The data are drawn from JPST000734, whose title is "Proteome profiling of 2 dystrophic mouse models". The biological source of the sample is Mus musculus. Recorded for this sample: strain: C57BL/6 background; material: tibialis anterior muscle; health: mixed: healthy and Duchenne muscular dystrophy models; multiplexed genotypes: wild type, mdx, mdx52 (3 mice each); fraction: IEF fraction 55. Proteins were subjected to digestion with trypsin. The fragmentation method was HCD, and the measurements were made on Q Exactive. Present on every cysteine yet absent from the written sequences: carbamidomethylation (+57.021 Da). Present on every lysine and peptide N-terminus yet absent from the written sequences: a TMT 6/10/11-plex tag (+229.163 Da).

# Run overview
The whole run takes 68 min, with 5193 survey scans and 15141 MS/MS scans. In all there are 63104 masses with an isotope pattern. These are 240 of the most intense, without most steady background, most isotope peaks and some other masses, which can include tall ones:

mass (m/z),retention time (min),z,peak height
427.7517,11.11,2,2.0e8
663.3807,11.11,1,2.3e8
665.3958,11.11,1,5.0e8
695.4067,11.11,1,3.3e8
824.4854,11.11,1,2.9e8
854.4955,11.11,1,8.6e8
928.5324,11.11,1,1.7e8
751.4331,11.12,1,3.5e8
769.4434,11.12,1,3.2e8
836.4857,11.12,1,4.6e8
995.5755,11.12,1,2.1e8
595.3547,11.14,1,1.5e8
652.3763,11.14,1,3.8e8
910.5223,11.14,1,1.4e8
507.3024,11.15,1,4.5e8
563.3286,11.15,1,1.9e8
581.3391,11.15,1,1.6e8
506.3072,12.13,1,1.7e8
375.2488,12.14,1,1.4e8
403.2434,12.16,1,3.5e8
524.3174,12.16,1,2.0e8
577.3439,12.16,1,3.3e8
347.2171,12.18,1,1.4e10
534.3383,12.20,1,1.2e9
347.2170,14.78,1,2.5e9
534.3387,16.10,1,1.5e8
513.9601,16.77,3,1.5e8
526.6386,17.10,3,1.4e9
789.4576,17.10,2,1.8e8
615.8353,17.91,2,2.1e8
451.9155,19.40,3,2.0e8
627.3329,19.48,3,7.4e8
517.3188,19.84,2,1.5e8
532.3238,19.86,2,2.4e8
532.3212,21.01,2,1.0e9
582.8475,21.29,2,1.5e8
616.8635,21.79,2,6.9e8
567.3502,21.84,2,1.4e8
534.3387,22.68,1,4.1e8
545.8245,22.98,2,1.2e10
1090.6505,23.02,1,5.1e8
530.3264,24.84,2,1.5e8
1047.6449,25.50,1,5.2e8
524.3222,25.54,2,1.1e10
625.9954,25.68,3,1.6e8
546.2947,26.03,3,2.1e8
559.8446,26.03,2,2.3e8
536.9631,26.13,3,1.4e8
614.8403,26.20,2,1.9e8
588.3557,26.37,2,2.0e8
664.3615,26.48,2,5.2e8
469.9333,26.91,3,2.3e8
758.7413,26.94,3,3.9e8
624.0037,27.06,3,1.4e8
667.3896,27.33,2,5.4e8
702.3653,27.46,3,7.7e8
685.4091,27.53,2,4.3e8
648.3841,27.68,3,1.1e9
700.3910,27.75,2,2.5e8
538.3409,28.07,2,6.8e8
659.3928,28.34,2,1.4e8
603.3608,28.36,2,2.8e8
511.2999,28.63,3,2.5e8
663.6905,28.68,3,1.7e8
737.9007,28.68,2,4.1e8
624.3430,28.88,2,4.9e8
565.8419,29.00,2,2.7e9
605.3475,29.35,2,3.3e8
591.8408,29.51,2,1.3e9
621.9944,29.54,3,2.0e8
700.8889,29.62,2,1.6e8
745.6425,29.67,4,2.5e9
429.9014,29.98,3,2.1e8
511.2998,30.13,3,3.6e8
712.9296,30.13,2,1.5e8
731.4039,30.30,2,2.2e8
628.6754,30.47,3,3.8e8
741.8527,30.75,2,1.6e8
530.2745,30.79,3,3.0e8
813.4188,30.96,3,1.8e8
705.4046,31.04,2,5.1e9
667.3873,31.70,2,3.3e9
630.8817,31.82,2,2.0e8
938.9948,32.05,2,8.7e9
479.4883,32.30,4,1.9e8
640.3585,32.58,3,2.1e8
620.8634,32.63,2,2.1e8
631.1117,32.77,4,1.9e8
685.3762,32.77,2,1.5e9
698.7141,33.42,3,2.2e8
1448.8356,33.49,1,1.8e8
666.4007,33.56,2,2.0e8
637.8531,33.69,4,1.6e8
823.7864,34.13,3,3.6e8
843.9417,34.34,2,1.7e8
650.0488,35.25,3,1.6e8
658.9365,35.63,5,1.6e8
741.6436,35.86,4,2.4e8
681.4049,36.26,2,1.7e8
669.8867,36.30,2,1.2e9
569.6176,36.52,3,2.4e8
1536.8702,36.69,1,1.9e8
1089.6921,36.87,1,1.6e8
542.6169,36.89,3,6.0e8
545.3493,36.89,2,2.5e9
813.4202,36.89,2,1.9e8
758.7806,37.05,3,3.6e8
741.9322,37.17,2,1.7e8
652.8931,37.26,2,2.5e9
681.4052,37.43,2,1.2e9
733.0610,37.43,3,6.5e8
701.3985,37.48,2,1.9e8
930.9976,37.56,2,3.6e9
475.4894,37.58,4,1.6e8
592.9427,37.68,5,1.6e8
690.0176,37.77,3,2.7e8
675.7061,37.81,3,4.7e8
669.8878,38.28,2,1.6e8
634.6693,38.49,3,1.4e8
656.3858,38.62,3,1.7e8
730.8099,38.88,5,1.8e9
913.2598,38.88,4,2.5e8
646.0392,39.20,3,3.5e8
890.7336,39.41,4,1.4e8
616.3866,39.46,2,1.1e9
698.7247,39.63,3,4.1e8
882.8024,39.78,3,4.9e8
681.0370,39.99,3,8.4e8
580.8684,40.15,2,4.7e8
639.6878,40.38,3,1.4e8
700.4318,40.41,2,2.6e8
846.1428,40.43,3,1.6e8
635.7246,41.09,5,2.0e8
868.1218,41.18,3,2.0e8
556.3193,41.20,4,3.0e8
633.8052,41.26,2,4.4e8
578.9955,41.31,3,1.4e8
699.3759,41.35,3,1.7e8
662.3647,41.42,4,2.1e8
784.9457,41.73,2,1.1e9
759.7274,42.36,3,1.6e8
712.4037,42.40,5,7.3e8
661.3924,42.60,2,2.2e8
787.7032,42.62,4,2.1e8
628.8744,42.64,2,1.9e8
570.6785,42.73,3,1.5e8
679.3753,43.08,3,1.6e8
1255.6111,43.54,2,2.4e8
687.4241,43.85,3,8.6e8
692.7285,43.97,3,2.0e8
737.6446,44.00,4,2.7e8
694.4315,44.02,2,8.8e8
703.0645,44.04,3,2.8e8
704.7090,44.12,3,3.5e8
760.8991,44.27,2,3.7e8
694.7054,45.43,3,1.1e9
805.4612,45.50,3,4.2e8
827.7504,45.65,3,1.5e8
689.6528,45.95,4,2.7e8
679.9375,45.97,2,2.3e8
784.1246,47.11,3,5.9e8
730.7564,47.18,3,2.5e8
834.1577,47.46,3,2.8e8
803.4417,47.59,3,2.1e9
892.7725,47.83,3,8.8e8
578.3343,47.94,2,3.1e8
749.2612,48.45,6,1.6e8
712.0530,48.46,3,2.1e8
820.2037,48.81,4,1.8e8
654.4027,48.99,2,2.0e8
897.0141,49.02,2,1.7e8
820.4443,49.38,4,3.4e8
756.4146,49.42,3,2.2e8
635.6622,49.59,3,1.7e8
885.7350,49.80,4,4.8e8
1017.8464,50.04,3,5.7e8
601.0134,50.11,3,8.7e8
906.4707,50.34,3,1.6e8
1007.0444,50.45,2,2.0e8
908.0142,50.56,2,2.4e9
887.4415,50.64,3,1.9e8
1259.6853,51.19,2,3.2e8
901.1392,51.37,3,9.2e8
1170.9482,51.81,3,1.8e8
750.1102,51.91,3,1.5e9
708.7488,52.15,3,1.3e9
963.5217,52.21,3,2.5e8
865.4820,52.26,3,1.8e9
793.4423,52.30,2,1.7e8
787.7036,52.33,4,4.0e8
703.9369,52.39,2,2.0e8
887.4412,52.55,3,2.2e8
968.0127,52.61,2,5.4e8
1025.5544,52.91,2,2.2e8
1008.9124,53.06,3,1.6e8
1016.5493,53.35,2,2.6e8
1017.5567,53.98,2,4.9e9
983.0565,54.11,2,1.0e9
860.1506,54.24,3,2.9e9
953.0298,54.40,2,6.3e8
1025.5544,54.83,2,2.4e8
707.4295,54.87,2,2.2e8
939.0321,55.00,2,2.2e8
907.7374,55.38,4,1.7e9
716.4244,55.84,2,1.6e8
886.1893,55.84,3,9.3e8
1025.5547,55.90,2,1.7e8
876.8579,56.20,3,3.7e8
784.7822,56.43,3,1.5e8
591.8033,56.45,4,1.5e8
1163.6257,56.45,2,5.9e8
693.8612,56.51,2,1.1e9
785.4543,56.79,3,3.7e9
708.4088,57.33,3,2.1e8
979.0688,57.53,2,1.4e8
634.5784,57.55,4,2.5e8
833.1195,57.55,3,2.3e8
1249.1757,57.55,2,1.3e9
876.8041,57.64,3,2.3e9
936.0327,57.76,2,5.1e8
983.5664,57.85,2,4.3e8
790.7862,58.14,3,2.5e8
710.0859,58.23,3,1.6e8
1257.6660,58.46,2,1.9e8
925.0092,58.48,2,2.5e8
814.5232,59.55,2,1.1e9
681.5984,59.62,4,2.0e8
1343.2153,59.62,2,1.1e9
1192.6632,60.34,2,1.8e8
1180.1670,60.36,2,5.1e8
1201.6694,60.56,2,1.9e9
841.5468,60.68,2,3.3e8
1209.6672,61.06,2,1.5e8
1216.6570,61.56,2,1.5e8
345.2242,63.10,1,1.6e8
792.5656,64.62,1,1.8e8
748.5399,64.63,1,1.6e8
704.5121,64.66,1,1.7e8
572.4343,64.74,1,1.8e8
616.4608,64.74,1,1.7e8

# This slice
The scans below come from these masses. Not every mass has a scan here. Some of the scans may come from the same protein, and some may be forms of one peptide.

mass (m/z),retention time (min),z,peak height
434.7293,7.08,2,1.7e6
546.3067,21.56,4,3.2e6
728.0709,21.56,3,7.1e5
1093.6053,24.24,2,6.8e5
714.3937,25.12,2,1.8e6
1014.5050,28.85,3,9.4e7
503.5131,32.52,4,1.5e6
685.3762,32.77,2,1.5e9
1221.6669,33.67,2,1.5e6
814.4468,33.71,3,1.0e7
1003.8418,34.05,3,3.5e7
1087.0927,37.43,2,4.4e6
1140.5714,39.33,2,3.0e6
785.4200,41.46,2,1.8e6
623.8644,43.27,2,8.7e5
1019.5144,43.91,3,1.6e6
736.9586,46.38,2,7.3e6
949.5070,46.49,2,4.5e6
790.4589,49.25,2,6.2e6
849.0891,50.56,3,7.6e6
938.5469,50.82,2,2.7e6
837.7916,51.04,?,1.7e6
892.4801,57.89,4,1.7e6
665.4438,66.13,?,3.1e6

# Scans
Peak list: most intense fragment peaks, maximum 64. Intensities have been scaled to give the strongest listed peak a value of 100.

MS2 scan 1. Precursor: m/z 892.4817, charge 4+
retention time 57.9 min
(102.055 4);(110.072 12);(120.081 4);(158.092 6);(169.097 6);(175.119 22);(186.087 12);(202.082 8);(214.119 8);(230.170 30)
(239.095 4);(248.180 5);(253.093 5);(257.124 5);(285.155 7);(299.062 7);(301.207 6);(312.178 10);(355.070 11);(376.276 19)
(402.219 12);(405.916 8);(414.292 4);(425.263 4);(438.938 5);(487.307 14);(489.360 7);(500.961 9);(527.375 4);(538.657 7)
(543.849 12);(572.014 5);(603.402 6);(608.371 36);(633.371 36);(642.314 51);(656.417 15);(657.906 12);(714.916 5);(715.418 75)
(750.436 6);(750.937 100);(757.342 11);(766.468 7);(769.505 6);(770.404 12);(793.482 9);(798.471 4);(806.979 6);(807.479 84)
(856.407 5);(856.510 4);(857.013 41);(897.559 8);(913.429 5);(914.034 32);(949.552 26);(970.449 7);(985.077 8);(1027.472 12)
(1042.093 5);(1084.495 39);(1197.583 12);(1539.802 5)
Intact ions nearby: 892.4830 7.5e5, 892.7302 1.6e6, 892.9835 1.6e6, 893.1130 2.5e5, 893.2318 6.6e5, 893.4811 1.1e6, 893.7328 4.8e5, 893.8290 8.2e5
Ranked matches:
- GDITKLEVDAIVNAANSSLLGGGGVDGCIHR [firm]
Interpreted peaks: y1 at 175.119, y2 at 312.178, y3 at 425.263, y5 at 642.314, y6 at 757.342, y7 at 856.407, y8 at 913.429, y9 at 970.449, y10 at 1027.472, y11 at 1084.495, y12 at 1197.583, b2 at 402.219, b5^2 at 487.307, b6^2 at 543.849, b7^2 at 608.371, b8^2 at 657.906, b9^2 at 715.418, b10^2 at 750.937, b11^2 at 807.479, b12^2 at 857.013, b13^2 at 914.034, b14^2 at 949.552, b15^2 at 985.077, b16^2 at 1042.093, y1-NH3 at 158.092, b11-H2O^2 at 798.471, NA internal at 186.087, NS internal at 202.082, VN internal at 214.119, NAA internal at 257.124, VNA internal at 285.155, Imm-E at 102.055, Imm-H at 110.072, cleaved tag at 230.170

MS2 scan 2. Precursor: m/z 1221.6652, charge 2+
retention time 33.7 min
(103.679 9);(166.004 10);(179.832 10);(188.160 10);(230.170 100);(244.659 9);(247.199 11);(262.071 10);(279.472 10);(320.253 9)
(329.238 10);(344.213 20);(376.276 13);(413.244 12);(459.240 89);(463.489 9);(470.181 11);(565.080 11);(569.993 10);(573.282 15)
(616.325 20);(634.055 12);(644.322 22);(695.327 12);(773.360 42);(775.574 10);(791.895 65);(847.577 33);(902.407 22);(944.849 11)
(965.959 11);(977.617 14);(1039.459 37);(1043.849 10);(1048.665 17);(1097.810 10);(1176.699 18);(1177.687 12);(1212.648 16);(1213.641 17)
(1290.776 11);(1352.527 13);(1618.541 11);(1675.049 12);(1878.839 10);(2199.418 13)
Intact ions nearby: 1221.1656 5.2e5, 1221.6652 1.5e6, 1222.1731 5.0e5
Ranked matches:
- NDNAEEHLLEAENKK at M+1 [firm]
Interpreted peaks: y1 at 376.276, y3 at 847.577, y6 at 1176.699, b1 at 344.213, b2 at 459.240, b3 at 573.282, b4 at 644.322, b5 at 773.360, b6 at 902.407, b7 at 1039.459, a4 at 616.325, parent-NH3^2 at 1212.648, cleaved tag at 230.170

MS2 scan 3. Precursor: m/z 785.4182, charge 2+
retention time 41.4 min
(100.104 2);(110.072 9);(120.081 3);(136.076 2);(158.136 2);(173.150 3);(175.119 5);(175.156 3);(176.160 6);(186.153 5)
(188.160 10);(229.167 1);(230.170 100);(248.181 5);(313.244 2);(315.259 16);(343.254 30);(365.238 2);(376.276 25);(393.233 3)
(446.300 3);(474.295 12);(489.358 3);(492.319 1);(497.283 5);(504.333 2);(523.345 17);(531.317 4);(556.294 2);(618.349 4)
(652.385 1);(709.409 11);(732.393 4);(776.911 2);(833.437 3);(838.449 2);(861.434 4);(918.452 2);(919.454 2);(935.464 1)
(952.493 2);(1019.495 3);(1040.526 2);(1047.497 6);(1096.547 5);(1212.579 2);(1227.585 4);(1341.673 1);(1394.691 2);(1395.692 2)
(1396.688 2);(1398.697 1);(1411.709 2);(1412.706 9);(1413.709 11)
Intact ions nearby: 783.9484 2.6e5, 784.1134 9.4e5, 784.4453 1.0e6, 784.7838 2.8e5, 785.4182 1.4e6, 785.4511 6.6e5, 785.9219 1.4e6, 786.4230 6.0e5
Ranked matches:
- LMGSNEGEFK [firm]
Interpreted peaks: y1 at 376.276, y2 at 523.345, y3 at 652.385, y4 at 709.409, y5 at 838.449, y6 at 952.493, y8 at 1096.547, y9 at 1227.585, b1 at 343.254, b2 at 474.295, b3 at 531.317, b4 at 618.349, b5 at 732.393, b6 at 861.434, b7 at 918.452, b8 at 1047.497, y6-NH3 at 935.464, a1 at 315.259, a2 at 446.300, a6 at 833.437, parent-NH3^2 at 776.911, Imm-F at 120.081, cleaved tag at 230.170, b7 iso1 at 919.454

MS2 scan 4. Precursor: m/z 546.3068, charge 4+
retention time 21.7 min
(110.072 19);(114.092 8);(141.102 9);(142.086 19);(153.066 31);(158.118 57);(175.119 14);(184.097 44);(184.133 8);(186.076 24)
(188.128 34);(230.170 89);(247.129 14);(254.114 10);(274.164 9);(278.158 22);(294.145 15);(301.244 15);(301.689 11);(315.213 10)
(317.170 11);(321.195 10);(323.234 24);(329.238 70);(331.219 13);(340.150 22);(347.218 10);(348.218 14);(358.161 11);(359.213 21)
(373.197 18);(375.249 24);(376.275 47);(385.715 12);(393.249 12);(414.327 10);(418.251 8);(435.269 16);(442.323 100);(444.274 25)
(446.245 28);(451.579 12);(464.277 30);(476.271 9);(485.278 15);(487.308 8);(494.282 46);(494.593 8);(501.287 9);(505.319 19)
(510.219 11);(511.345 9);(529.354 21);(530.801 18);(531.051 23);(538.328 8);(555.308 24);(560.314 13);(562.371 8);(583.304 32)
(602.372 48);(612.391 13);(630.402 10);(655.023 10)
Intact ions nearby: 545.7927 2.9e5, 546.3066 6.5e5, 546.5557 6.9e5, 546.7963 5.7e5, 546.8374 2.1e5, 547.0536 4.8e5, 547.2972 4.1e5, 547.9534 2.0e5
Ranked matches:
- ESHPADKEEVPEK [firm]
Interpreted peaks: y1 at 376.275, y2 at 505.319, y3 at 602.372, y3^2 at 301.689, b1 at 359.213, b2 at 446.245, b3 at 583.304, b8^3 at 451.579, b9^3 at 494.593, y2-H2O at 487.308, a1 at 331.219, a2 at 418.251, a3 at 555.308, EEV-H2O internal at 340.150, EEV internal at 358.161, Imm-H at 110.072, cleaved tag at 230.170

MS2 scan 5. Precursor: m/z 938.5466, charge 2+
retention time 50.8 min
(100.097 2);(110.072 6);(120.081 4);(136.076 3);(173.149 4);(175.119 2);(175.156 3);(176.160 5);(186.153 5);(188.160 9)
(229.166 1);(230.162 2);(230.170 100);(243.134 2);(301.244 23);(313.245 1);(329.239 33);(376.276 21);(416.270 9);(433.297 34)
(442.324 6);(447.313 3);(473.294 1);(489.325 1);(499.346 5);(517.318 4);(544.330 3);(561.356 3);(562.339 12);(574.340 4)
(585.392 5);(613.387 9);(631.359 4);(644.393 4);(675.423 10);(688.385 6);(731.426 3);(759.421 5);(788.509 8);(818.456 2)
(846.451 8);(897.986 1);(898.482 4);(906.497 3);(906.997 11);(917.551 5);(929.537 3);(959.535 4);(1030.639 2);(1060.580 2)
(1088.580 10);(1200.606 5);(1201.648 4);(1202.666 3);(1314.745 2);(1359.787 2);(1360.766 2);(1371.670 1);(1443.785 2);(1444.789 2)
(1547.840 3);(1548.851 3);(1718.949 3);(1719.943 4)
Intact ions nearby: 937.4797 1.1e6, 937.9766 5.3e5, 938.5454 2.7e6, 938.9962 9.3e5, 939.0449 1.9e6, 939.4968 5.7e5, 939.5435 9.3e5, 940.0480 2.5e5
Ranked matches:
- VIIQEM(ox)LEIEGK [tentative]
- VIIQEM(ox)LEEIGK [speculative]
The order of two neighbouring residues is in doubt.
Interpreted peaks (top candidate): y1 at 376.276, y2 at 433.297, y3 at 562.339, y4 at 675.423, y6 at 917.551, y11 at 1547.840, b1 at 329.239, b2 at 442.324, b6 at 959.535, b9 at 1314.745, b10 at 1443.785, y2-NH3 at 416.270, y3-H2O at 544.330, a1 at 301.244, parent-H2O^2 at 929.537, cleaved tag at 230.170, b10 iso1 at 1444.789, y11 iso1 at 1548.851

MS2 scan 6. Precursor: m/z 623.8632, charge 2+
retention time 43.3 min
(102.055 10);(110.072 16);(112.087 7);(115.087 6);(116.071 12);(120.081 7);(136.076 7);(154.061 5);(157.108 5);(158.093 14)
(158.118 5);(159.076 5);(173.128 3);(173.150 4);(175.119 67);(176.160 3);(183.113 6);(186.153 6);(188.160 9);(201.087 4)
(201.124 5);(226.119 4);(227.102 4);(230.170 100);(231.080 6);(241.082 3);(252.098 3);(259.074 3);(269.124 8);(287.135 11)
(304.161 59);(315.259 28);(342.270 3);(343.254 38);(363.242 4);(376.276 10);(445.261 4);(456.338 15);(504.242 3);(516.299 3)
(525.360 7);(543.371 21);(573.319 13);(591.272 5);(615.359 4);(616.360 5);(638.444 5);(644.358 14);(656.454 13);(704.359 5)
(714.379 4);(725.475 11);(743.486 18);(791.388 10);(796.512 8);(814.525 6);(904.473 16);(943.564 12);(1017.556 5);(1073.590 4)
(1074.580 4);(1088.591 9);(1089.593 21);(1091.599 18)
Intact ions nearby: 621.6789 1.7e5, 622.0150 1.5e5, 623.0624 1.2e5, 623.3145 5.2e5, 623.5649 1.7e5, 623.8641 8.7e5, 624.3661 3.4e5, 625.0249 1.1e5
Ranked matches:
- ILSLSAEER [firm]
Interpreted peaks: y1 at 175.119, y2 at 304.161, y4 at 504.242, y5 at 591.272, y6 at 704.359, y7 at 791.388, y8 at 904.473, b1 at 343.254, b2 at 456.338, b3 at 543.371, b4 at 656.454, b5 at 743.486, b6 at 814.525, b7 at 943.564, y1-H2O at 157.108, y1-NH3 at 158.093, y2-NH3 at 287.135, b3-H2O at 525.360, b4-H2O at 638.444, b5-H2O at 725.475, b6-H2O at 796.512, a1 at 315.259, SA internal at 159.076, LS-CO internal at 173.128, LS-H2O internal at 183.113, AE internal at 201.087, LS internal at 201.124, Imm-E at 102.055, Imm-R-NH3 at 112.087, cleaved tag at 230.170

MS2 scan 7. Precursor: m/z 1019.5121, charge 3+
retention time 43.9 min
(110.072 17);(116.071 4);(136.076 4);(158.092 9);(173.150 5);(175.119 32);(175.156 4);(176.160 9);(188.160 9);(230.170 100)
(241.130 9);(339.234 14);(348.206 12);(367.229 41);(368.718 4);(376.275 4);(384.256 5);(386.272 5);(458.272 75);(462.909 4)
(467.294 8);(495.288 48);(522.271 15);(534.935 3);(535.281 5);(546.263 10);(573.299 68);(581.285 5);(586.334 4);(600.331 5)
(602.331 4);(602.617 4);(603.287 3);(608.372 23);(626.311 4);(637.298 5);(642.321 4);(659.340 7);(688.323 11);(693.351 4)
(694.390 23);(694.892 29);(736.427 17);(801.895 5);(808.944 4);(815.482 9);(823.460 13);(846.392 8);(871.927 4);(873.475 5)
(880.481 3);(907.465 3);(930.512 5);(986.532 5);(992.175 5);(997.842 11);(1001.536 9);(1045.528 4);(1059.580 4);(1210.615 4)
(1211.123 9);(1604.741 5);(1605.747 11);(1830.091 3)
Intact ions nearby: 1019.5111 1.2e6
Ranked matches:
- HQIQSYTCEIDALKGTN(deam)DSLM(ox)R at M+1 [good]
Interpreted peaks: y1 at 175.119, y4 at 522.271, y5 at 637.298, b1 at 367.229, b2 at 495.288, b3 at 608.372, b4 at 736.427, b4^2 at 368.718, b5 at 823.460, b6 at 986.532, b11 at 1604.741, y1-NH3 at 158.092, y4-CH4SO at 458.272, y5-CH4SO at 573.299, y6-CH4SO at 688.323, y8-CH4SO at 846.392, b7-H2O^2 at 535.281, a1 at 339.234, a2 at 467.294, parent-CH4SO^3 at 997.842, Imm-H at 110.072, Imm-Y at 136.076, cleaved tag at 230.170, b11 iso1 at 1605.747

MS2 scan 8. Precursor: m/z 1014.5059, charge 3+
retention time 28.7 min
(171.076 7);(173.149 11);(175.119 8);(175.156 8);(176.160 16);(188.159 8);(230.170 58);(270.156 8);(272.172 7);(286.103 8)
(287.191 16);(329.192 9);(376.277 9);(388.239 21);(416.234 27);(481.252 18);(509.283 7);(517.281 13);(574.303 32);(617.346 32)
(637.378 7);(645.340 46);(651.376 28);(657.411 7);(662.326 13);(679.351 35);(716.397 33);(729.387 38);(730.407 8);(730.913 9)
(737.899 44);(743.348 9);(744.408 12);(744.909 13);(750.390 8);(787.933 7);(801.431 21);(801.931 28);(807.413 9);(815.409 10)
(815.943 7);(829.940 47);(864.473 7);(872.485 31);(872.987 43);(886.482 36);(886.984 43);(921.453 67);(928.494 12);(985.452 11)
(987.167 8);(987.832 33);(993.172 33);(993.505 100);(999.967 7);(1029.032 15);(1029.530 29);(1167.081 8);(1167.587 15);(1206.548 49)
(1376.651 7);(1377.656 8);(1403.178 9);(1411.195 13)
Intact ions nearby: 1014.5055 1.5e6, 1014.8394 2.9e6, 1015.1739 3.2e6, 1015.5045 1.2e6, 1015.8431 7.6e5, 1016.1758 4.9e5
Ranked matches: no reliable match

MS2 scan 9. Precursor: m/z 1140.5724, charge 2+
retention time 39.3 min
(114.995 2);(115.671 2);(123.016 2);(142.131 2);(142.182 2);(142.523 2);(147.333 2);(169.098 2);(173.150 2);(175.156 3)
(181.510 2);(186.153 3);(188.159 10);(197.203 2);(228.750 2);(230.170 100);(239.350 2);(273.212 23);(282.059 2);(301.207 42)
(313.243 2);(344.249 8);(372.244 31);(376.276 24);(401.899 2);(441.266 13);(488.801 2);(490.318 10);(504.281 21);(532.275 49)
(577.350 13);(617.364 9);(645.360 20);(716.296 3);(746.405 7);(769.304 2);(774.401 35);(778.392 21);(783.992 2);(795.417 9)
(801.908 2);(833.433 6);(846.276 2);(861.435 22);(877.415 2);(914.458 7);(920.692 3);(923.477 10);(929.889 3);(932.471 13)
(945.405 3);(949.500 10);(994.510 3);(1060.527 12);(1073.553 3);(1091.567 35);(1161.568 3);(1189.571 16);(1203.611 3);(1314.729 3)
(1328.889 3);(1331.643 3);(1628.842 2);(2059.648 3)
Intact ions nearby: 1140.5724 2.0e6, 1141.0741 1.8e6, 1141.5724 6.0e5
Ranked matches:
- AACLESAQEPAGAW(diox)SNK [good]
Interpreted peaks: y1 at 376.276, y2 at 490.318, y3 at 577.350, y4 at 795.417, y6 at 923.477, y7 at 994.510, y8 at 1091.567, b1 at 301.207, b2 at 372.244, b3 at 532.275, b4 at 645.360, b5 at 774.401, b6 at 861.435, b7 at 932.471, b8 at 1060.527, b9 at 1189.571, y4-NH3 at 778.392, y8-H2O at 1073.553, y10-NH3 at 1331.643, b7-H2O at 914.458, a1 at 273.212, a2 at 344.249, a3 at 504.281, a4 at 617.364, a5 at 746.405, a6 at 833.433, a9 at 1161.568, PA internal at 169.098, cleaved tag at 230.170

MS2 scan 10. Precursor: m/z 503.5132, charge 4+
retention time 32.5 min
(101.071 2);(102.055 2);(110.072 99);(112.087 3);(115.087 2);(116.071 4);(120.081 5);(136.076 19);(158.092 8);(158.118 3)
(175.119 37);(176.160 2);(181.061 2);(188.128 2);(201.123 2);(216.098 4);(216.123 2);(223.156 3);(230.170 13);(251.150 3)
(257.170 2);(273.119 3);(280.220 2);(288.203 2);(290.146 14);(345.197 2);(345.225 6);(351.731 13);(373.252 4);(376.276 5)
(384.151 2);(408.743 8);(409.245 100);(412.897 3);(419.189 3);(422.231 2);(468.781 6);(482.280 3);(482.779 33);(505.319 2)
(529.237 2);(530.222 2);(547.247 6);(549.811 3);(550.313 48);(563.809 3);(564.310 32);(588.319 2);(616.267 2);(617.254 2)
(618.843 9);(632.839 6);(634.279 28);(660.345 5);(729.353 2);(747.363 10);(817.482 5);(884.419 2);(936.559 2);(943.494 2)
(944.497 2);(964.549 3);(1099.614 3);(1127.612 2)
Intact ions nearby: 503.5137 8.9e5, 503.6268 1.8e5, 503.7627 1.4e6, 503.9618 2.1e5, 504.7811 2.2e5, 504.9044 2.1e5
Ranked matches:
- KDDFYHLSQEDR [firm]
Interpreted peaks: y1 at 175.119, y2 at 290.146, y3 at 419.189, y4 at 547.247, y5 at 634.279, y6 at 747.363, y7 at 884.419, b2^2 at 351.731, b3 at 817.482, b3^2 at 409.245, b4 at 964.549, b4^2 at 482.779, b5 at 1127.612, b5^2 at 564.310, b6^2 at 632.839, b6^3 at 422.231, y1-NH3 at 158.092, y2-NH3 at 273.119, y4-H2O at 529.237, y4-NH3 at 530.222, y5-H2O at 616.267, y5-NH3 at 617.254, y6-H2O at 729.353, a4 at 936.559, a5 at 1099.614, LS internal at 201.123, SQ internal at 216.098, HL-CO internal at 223.156, HL internal at 251.150, Imm-Q at 101.071, Imm-E at 102.055, Imm-H at 110.072, Imm-R-NH3 at 112.087, Imm-F at 120.081, Imm-Y at 136.076, cleaved tag at 230.170

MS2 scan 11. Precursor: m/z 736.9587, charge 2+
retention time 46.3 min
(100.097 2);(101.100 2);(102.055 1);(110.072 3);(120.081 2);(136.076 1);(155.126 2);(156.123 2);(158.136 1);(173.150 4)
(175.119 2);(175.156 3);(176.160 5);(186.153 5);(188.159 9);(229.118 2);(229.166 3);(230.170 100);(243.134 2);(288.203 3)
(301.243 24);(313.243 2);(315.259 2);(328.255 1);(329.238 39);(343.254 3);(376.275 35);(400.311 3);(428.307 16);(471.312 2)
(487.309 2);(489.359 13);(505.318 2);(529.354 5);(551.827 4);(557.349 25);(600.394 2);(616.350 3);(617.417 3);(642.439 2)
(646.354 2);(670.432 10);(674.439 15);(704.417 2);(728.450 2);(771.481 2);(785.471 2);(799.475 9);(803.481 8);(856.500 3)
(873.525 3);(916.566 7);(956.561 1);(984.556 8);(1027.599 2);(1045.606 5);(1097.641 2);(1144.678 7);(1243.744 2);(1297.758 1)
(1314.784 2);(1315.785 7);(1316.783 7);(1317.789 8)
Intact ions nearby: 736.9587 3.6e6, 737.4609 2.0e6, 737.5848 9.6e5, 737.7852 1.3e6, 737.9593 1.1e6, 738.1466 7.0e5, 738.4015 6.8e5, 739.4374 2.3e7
Ranked matches:
- VVELEGQLK [firm]
Interpreted peaks: y1 at 376.275, y2 at 489.359, y3 at 617.417, y4 at 674.439, y5 at 803.481, y6 at 916.566, y7 at 1045.606, y8 at 1144.678, b1 at 329.238, b2 at 428.307, b3 at 557.349, b4 at 670.432, b5 at 799.475, b6 at 856.500, b7 at 984.556, b8 at 1097.641, y3-NH3 at 600.394, y5-H2O at 785.471, y7-H2O at 1027.599, a1 at 301.243, a2 at 400.311, a3 at 529.354, a4 at 642.439, a5 at 771.481, a7 at 956.561, parent-NH3^2 at 728.450, VE internal at 229.118, EL internal at 243.134, Imm-E at 102.055, cleaved tag at 230.170

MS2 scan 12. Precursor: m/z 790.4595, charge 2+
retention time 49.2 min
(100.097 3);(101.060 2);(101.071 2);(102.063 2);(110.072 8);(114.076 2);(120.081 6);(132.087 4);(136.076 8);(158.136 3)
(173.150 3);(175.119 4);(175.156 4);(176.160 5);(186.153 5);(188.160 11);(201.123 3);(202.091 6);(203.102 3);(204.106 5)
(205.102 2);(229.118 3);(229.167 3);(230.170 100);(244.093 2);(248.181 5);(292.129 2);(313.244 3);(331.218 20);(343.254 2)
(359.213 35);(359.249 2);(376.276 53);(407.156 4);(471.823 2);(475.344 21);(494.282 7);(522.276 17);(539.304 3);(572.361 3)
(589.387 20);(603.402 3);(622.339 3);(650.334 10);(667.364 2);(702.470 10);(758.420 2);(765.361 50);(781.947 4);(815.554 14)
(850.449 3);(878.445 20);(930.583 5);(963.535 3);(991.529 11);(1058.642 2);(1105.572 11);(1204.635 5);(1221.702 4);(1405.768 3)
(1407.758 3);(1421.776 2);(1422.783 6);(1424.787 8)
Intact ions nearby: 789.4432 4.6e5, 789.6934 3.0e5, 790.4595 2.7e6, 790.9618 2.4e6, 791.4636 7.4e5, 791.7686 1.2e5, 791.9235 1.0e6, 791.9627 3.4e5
Ranked matches:
- EYQDLLNVK [firm]
Interpreted peaks: y1 at 376.276, y2 at 475.344, y3 at 589.387, y4 at 702.470, y5 at 815.554, y6 at 930.583, y7 at 1058.642, y8 at 1221.702, b1 at 359.213, b2 at 522.276, b3 at 650.334, b4 at 765.361, b5 at 878.445, b6 at 991.529, b7 at 1105.572, b8 at 1204.635, y1-NH3 at 359.249, y3-NH3 at 572.361, a1 at 331.218, a2 at 494.282, a3 at 622.339, a5 at 850.449, a6 at 963.535, parent-NH3^2 at 781.947, DL-CO internal at 201.123, DL internal at 229.118, QD internal at 244.093, YQ internal at 292.129, YQD internal at 407.156, Imm-Q at 101.071, Imm-Y at 136.076, cleaved tag at 230.170

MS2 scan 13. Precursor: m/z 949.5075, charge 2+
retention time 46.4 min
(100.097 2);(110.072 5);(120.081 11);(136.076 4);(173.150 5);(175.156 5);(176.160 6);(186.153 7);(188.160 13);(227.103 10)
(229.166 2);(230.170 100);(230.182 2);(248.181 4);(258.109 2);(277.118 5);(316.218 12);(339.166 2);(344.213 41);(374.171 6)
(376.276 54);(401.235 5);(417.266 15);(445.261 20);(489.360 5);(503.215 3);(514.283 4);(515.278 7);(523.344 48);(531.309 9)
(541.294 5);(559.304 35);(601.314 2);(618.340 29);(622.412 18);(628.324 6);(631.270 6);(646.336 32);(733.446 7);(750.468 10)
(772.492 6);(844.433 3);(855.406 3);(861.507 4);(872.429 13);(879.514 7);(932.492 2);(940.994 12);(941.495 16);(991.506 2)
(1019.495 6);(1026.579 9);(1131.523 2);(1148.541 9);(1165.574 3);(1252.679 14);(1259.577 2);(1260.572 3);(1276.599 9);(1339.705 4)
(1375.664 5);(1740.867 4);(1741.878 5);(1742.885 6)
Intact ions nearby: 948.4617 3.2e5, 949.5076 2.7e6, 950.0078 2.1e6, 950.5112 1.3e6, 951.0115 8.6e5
Ranked matches:
- NTNSPEFEQVFK [firm]
Interpreted peaks: y1 at 376.276, y2 at 523.344, y3 at 622.412, y4 at 750.468, y5 at 879.514, y6 at 1026.579, y8 at 1252.679, y9 at 1339.705, b1 at 344.213, b2 at 445.261, b3 at 559.304, b4 at 646.336, b6 at 872.429, b7 at 1019.495, b8 at 1148.541, b9 at 1276.599, b10 at 1375.664, y4-NH3 at 733.446, y5-H2O at 861.507, b3-H2O at 541.294, b4-H2O at 628.324, b6-NH3 at 855.406, b8-NH3 at 1131.523, b9-NH3 at 1259.577, a1 at 316.218, a2 at 417.266, a3 at 531.309, a4 at 618.340, a6 at 844.433, a7 at 991.506, parent-NH3^2 at 940.994, PE internal at 227.103, EQ internal at 258.109, EF internal at 277.118, PEF internal at 374.171, PEFE internal at 503.215, PEFEQ internal at 631.270, Imm-F at 120.081, cleaved tag at 230.170, parent-NH3^2 iso1 at 941.495

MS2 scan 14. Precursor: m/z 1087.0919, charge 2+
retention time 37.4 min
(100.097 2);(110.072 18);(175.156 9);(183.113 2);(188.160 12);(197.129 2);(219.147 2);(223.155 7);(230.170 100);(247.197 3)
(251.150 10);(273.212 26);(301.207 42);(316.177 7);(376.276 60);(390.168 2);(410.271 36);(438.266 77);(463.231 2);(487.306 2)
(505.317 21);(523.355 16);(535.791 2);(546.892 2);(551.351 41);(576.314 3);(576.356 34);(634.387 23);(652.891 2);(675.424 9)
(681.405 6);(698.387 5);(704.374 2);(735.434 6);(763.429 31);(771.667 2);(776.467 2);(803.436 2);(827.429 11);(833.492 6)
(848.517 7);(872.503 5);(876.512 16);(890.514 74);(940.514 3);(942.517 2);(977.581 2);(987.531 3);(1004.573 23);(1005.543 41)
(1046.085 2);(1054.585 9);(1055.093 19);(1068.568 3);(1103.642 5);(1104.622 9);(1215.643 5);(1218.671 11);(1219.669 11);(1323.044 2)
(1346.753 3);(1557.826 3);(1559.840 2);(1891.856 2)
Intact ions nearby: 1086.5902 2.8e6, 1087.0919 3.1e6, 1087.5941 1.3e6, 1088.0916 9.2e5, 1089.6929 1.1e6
Ranked matches:
- AHLM(ox)EIQVN(deam)GGTVAEK at M+1 [good]
Interpreted peaks: y1 at 376.276, y2 at 505.317, y3 at 576.356, y4 at 675.424, y5 at 776.467, y6 at 833.492, y7 at 890.514, y8 at 1005.543, b1 at 301.207, b2 at 438.266, b3 at 551.351, b4 at 698.387, b5 at 827.429, b6 at 940.514, b7 at 1068.568, y2-H2O at 487.306, y7-H2O at 872.503, y8-H2O at 987.531, y10-NH3 at 1215.643, y13-CH4SO at 1557.826, b4-CH4SO at 634.387, b5-CH4SO at 763.429, b6-CH4SO at 876.512, b7-CH4SO at 1004.573, b8-CH4SO at 1103.642, b9-CH4SO at 1218.671, a1 at 273.212, a2 at 410.271, a3 at 523.355, parent-CH4SO^2 at 1054.585, HL-CO internal at 223.155, HL internal at 251.150, LM(ox)E internal at 390.168, Imm-H at 110.072, cleaved tag at 230.170, parent-CH4SO^2 iso1 at 1055.093, b9-CH4SO iso1 at 1219.669

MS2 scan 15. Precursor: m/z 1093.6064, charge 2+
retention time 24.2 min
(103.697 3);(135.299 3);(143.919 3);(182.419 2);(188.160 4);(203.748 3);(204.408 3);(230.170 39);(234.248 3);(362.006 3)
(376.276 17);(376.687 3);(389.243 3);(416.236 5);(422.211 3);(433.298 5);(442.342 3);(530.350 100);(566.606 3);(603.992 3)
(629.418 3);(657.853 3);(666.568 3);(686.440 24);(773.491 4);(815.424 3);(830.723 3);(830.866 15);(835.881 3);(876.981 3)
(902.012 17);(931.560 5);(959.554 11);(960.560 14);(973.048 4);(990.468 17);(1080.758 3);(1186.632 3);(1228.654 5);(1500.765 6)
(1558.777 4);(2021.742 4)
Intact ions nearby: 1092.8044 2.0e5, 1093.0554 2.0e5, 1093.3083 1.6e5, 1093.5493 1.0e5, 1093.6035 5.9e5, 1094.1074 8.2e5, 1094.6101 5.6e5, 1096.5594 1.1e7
Ranked matches:
- GEKGEP(ox)GGAGADGVPGK [fair]
Interpreted peaks: y1 at 376.276, y2 at 433.298, y3 at 530.350, y4 at 629.418, y5 at 686.440, b2 at 416.236, b3 at 773.491, b5 at 959.554, b10^2 at 657.853, b12 at 1500.765, y15-H2O^2 at 876.981, a5 at 931.560, cleaved tag at 230.170

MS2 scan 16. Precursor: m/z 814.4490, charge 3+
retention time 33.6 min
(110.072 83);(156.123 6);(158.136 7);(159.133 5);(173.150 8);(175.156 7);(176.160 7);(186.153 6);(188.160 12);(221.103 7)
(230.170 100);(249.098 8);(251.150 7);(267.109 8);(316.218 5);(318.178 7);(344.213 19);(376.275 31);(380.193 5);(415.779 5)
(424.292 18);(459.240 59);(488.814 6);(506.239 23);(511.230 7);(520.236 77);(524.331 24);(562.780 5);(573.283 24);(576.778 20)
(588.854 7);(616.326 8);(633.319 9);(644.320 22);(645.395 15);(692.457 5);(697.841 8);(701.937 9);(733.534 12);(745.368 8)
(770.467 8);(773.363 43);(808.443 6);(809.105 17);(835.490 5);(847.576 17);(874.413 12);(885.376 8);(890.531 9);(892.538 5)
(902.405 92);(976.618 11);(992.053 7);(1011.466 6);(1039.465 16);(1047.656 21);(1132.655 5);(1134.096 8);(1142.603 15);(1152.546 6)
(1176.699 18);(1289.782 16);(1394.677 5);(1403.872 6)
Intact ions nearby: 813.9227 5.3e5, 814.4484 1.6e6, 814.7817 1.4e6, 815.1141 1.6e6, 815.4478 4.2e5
Ranked matches:
- NDNAEEHLLEAENKK [firm]
Interpreted peaks: y1 at 376.275, y2 at 733.534, y3 at 847.576, y3^2 at 424.292, y4 at 976.618, y4^2 at 488.814, y5 at 1047.656, y5^2 at 524.331, y6 at 1176.699, y6^2 at 588.854, y7 at 1289.782, y7^2 at 645.395, y8^2 at 701.937, y9^2 at 770.467, y13^2 at 992.053, b1 at 344.213, b2 at 459.240, b3 at 573.283, b4 at 644.320, b5 at 773.363, b6 at 902.405, b7 at 1039.465, b7^2 at 520.236, b8 at 1152.546, b8^2 at 576.778, b9^2 at 633.319, b10 at 1394.677, b10^2 at 697.841, y3-NH3^2 at 415.779, b6-NH3 at 885.376, b7-H2O^2 at 511.230, a1 at 316.218, a4 at 616.326, a5 at 745.368, a6 at 874.413, a7 at 1011.466, parent-H2O^3 at 808.443, EH-H2O internal at 249.098, HL internal at 251.150, EH internal at 267.109, EHL internal at 380.193, Imm-H at 110.072, cleaved tag at 230.170

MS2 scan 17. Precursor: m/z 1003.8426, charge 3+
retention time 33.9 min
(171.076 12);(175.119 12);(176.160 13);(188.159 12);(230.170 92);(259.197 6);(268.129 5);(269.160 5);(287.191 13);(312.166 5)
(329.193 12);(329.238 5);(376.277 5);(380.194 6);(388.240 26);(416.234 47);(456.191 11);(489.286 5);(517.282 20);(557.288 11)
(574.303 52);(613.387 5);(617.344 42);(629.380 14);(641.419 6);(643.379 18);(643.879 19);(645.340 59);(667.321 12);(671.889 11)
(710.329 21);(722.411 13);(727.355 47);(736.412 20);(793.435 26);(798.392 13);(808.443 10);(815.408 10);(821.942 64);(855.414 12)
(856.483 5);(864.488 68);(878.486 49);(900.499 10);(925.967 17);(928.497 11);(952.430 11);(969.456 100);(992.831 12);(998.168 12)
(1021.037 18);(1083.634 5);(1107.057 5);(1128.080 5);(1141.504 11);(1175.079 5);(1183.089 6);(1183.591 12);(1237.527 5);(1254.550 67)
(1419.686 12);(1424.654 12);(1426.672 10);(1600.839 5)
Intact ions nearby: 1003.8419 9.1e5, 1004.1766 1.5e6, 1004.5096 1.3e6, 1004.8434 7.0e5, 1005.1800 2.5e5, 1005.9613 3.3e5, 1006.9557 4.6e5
Ranked matches:
- GETGAP(ox)GLKGENGLP(ox)GDNGAP(ox)GPMGPR [fair]
Interpreted peaks: y1 at 175.119, y3 at 329.193, y5 at 557.288, y7 at 727.355, y8 at 798.392, y9 at 855.414, y10 at 969.456, y12 at 1141.504, y13 at 1254.550, y15 at 1424.654, y22^2 at 1183.089, b1 at 287.191, b2 at 416.234, b3 at 517.282, b4 at 574.303, b5 at 645.340, b7 at 815.408, b8 at 928.497, b9^2 at 643.379, b10^2 at 671.889, b11^2 at 736.412, b12^2 at 793.435, b13^2 at 821.942, b14^2 at 878.486, b17^2 at 1021.037, y3-NH3 at 312.166, y7-NH3 at 710.329, y10-NH3 at 952.430, y13-NH3 at 1237.527, a1 at 259.197, a2 at 388.240, a3 at 489.286, a5 at 617.344, a8 at 900.499, parent-NH3^3 at 998.168, P(ox)G internal at 171.076, P(ox)GP internal at 268.129, P(ox)GPMG internal at 456.191, P(ox)GLK internal at 641.419, cleaved tag at 230.170, b9^2 iso1 at 643.879, y22^2 iso1 at 1183.591

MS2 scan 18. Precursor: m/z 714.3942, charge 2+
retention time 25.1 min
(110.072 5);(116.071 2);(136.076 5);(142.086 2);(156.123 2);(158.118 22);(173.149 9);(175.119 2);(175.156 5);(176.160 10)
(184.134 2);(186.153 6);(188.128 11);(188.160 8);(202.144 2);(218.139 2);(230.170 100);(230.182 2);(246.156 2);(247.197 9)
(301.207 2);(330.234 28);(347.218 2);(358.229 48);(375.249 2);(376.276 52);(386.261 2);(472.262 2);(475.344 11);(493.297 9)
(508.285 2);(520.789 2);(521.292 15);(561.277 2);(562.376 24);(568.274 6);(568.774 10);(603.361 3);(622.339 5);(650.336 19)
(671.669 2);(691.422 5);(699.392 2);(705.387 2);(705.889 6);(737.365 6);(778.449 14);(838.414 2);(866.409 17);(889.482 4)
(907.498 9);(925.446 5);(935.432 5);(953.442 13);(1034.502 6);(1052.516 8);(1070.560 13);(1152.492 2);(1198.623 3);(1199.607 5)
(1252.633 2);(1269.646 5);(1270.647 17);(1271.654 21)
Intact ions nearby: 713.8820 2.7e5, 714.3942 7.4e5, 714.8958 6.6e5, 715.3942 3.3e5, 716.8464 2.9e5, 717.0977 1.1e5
Ranked matches:
- QYESESVK [firm]
Interpreted peaks: y1 at 376.276, y2 at 475.344, y3 at 562.376, y4 at 691.422, y5 at 778.449, y6 at 907.498, y7 at 1070.560, b1 at 358.229, b2 at 521.292, b3 at 650.336, b4 at 737.365, b5 at 866.409, b6 at 953.442, b7 at 1052.516, y6-H2O at 889.482, b6-H2O at 935.432, b7-H2O at 1034.502, a1 at 330.234, a2 at 493.297, a3 at 622.339, a5 at 838.414, a6 at 925.446, parent-H2O^2 at 705.387, Imm-Y at 136.076, cleaved tag at 230.170

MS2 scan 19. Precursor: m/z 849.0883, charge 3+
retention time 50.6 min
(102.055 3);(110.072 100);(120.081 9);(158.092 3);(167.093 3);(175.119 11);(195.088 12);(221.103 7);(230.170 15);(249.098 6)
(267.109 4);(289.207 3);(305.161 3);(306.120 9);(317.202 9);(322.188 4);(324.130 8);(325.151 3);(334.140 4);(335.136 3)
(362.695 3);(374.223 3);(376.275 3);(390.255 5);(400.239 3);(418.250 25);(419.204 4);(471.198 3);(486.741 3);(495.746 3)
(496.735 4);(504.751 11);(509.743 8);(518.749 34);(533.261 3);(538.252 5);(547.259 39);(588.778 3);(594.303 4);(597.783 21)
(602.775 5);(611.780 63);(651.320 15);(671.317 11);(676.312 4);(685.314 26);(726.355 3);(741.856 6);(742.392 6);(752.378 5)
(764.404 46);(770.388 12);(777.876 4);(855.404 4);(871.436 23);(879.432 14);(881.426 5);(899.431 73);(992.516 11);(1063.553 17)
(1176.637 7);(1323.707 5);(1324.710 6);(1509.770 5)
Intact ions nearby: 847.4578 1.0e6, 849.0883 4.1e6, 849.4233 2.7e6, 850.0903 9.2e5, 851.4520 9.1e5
Ranked matches:
- STPD(-h2o)GTEHGEFLALDLGGTNFR [fair]
- STPDGT(-h2o)EHGEFLALDLGGTNFR [speculative]
Localization is not certain.
Interpreted peaks (top candidate): y1 at 175.119, y2 at 322.188, y5 at 594.303, y6 at 651.320, y7 at 764.404, y8 at 879.432, y9 at 992.516, y10 at 1063.553, y11 at 1176.637, y12 at 1323.707, y14 at 1509.770, b1 at 317.202, b2 at 418.250, b6 at 770.388, b7 at 899.431, b8^2 at 518.749, b9^2 at 547.259, b10^2 at 611.780, b11^2 at 685.314, b12^2 at 741.856, y1-NH3 at 158.092, y2-NH3 at 305.161, y3-NH3 at 419.204, b2-H2O at 400.239, b6-H2O at 752.378, b7-H2O at 881.426, b8-H2O^2 at 509.743, b9-H2O^2 at 538.252, b10-H2O^2 at 602.775, b11-H2O^2 at 676.312, a1 at 289.207, a2 at 390.255, a6 at 742.392, a7 at 871.436, HG-CO internal at 167.093, HG internal at 195.088, EH-H2O internal at 249.098, EH internal at 267.109, EHG-H2O internal at 306.120, EHG internal at 324.130, GEF internal at 334.140, HGEF internal at 471.198, Imm-E at 102.055, Imm-H at 110.072, Imm-F at 120.081, cleaved tag at 230.170, y12 iso1 at 1324.710

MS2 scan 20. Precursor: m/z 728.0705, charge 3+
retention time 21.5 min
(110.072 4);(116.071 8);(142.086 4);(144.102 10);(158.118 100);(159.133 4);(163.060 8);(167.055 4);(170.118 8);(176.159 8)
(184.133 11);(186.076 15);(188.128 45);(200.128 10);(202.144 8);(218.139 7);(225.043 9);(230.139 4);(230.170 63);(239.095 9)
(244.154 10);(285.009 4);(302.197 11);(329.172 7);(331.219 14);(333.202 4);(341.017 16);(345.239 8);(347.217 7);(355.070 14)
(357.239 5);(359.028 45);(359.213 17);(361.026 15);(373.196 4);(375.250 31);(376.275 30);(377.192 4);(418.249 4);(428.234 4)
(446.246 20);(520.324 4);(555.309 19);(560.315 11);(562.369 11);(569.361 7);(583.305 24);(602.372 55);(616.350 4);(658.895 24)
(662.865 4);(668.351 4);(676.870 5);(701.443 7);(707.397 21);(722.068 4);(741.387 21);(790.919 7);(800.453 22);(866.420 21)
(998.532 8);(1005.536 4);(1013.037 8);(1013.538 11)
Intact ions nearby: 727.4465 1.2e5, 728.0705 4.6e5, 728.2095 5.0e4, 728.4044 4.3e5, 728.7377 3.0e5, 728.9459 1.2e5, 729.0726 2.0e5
The same neutral mass as scan 4, at another charge and at about the same time. The peaks in common include scan 4's b1, b2, b3, y1 and y3.
Ranked matches:
- ESHPADKEEVPEK [firm]
Interpreted peaks: y1 at 376.275, y3 at 602.372, y4 at 701.443, y7^2 at 658.895, y10^2 at 800.453, b1 at 359.213, b2 at 446.246, b3 at 583.305, b6 at 866.420, b8^2 at 676.870, b9^2 at 741.387, b10^2 at 790.919, y2-H2O^2 at 244.154, y8-H2O^2 at 707.397, b2-H2O at 428.234, b8-NH3^2 at 668.351, a1 at 331.219, a2 at 418.249, a3 at 555.309, parent-H2O^3 at 722.068, KEE internal at 616.350, Imm-H at 110.072, cleaved tag at 230.170

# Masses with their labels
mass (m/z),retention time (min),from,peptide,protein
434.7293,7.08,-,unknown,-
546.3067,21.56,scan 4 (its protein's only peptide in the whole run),ESHPADKEEVPEK,Dnajc16 (rests on one peptide)
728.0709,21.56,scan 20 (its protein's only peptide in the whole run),ESHPADKEEVPEK,Dnajc16 (rests on one peptide)
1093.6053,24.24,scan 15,GEKGEP(ox)GGAGADGVPGK (uncertain),"Col3a1, if the peptide is right"
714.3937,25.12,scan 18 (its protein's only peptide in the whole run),QYESESVK,Dop1b (rests on one peptide)
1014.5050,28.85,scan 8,unknown,-
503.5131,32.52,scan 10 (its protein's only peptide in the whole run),KDDFYHLSQEDR,Vezt (rests on one peptide)
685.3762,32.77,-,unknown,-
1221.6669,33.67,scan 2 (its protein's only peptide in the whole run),NDNAEEHLLEAENKK at M+1,Bcap29 (rests on one peptide)
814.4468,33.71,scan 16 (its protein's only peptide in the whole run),NDNAEEHLLEAENKK,Bcap29 (rests on one peptide)
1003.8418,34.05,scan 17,GETGAP(ox)GLKGENGLP(ox)GDNGAP(ox)GPMGPR (uncertain),"Col3a1, if the peptide is right"
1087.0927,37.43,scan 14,AHLM(ox)EIQVN(deam)GGTVAEK at M+1,Rpl3
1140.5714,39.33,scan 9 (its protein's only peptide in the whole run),AACLESAQEPAGAW(diox)SNK,Hdlbp (rests on one peptide)
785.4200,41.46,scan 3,LMGSNEGEFK,Col3a1
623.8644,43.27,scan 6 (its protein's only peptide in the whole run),ILSLSAEER,Alg11 (rests on one peptide)
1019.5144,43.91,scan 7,HQIQSYTCEIDALKGTN(deam)DSLM(ox)R at M+1,Des
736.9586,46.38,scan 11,VVELEGQLK,Uaca
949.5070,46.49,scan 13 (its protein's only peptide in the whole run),NTNSPEFEQVFK,Cc2d1b (rests on one peptide)
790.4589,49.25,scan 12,EYQDLLNVK,Des (or a close relative)
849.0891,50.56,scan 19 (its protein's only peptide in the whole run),STPD(-h2o)GTEHGEFLALDLGGTNFR (site uncertain),Hk2 (rests on one peptide)
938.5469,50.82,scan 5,VIIQEM(ox)LEIEGK (only a guess),-
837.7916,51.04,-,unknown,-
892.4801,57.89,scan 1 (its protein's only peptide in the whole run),GDITKLEVDAIVNAANSSLLGGGGVDGCIHR,Macrod1 (rests on one peptide)
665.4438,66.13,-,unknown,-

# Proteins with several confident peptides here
- Scans 7 and 12: 2 peptides of Desmin (Des, P31001). These scans cover residues 325-346 and 386-394 of its 469 residues. 1 of the peptides could also come from a close relative.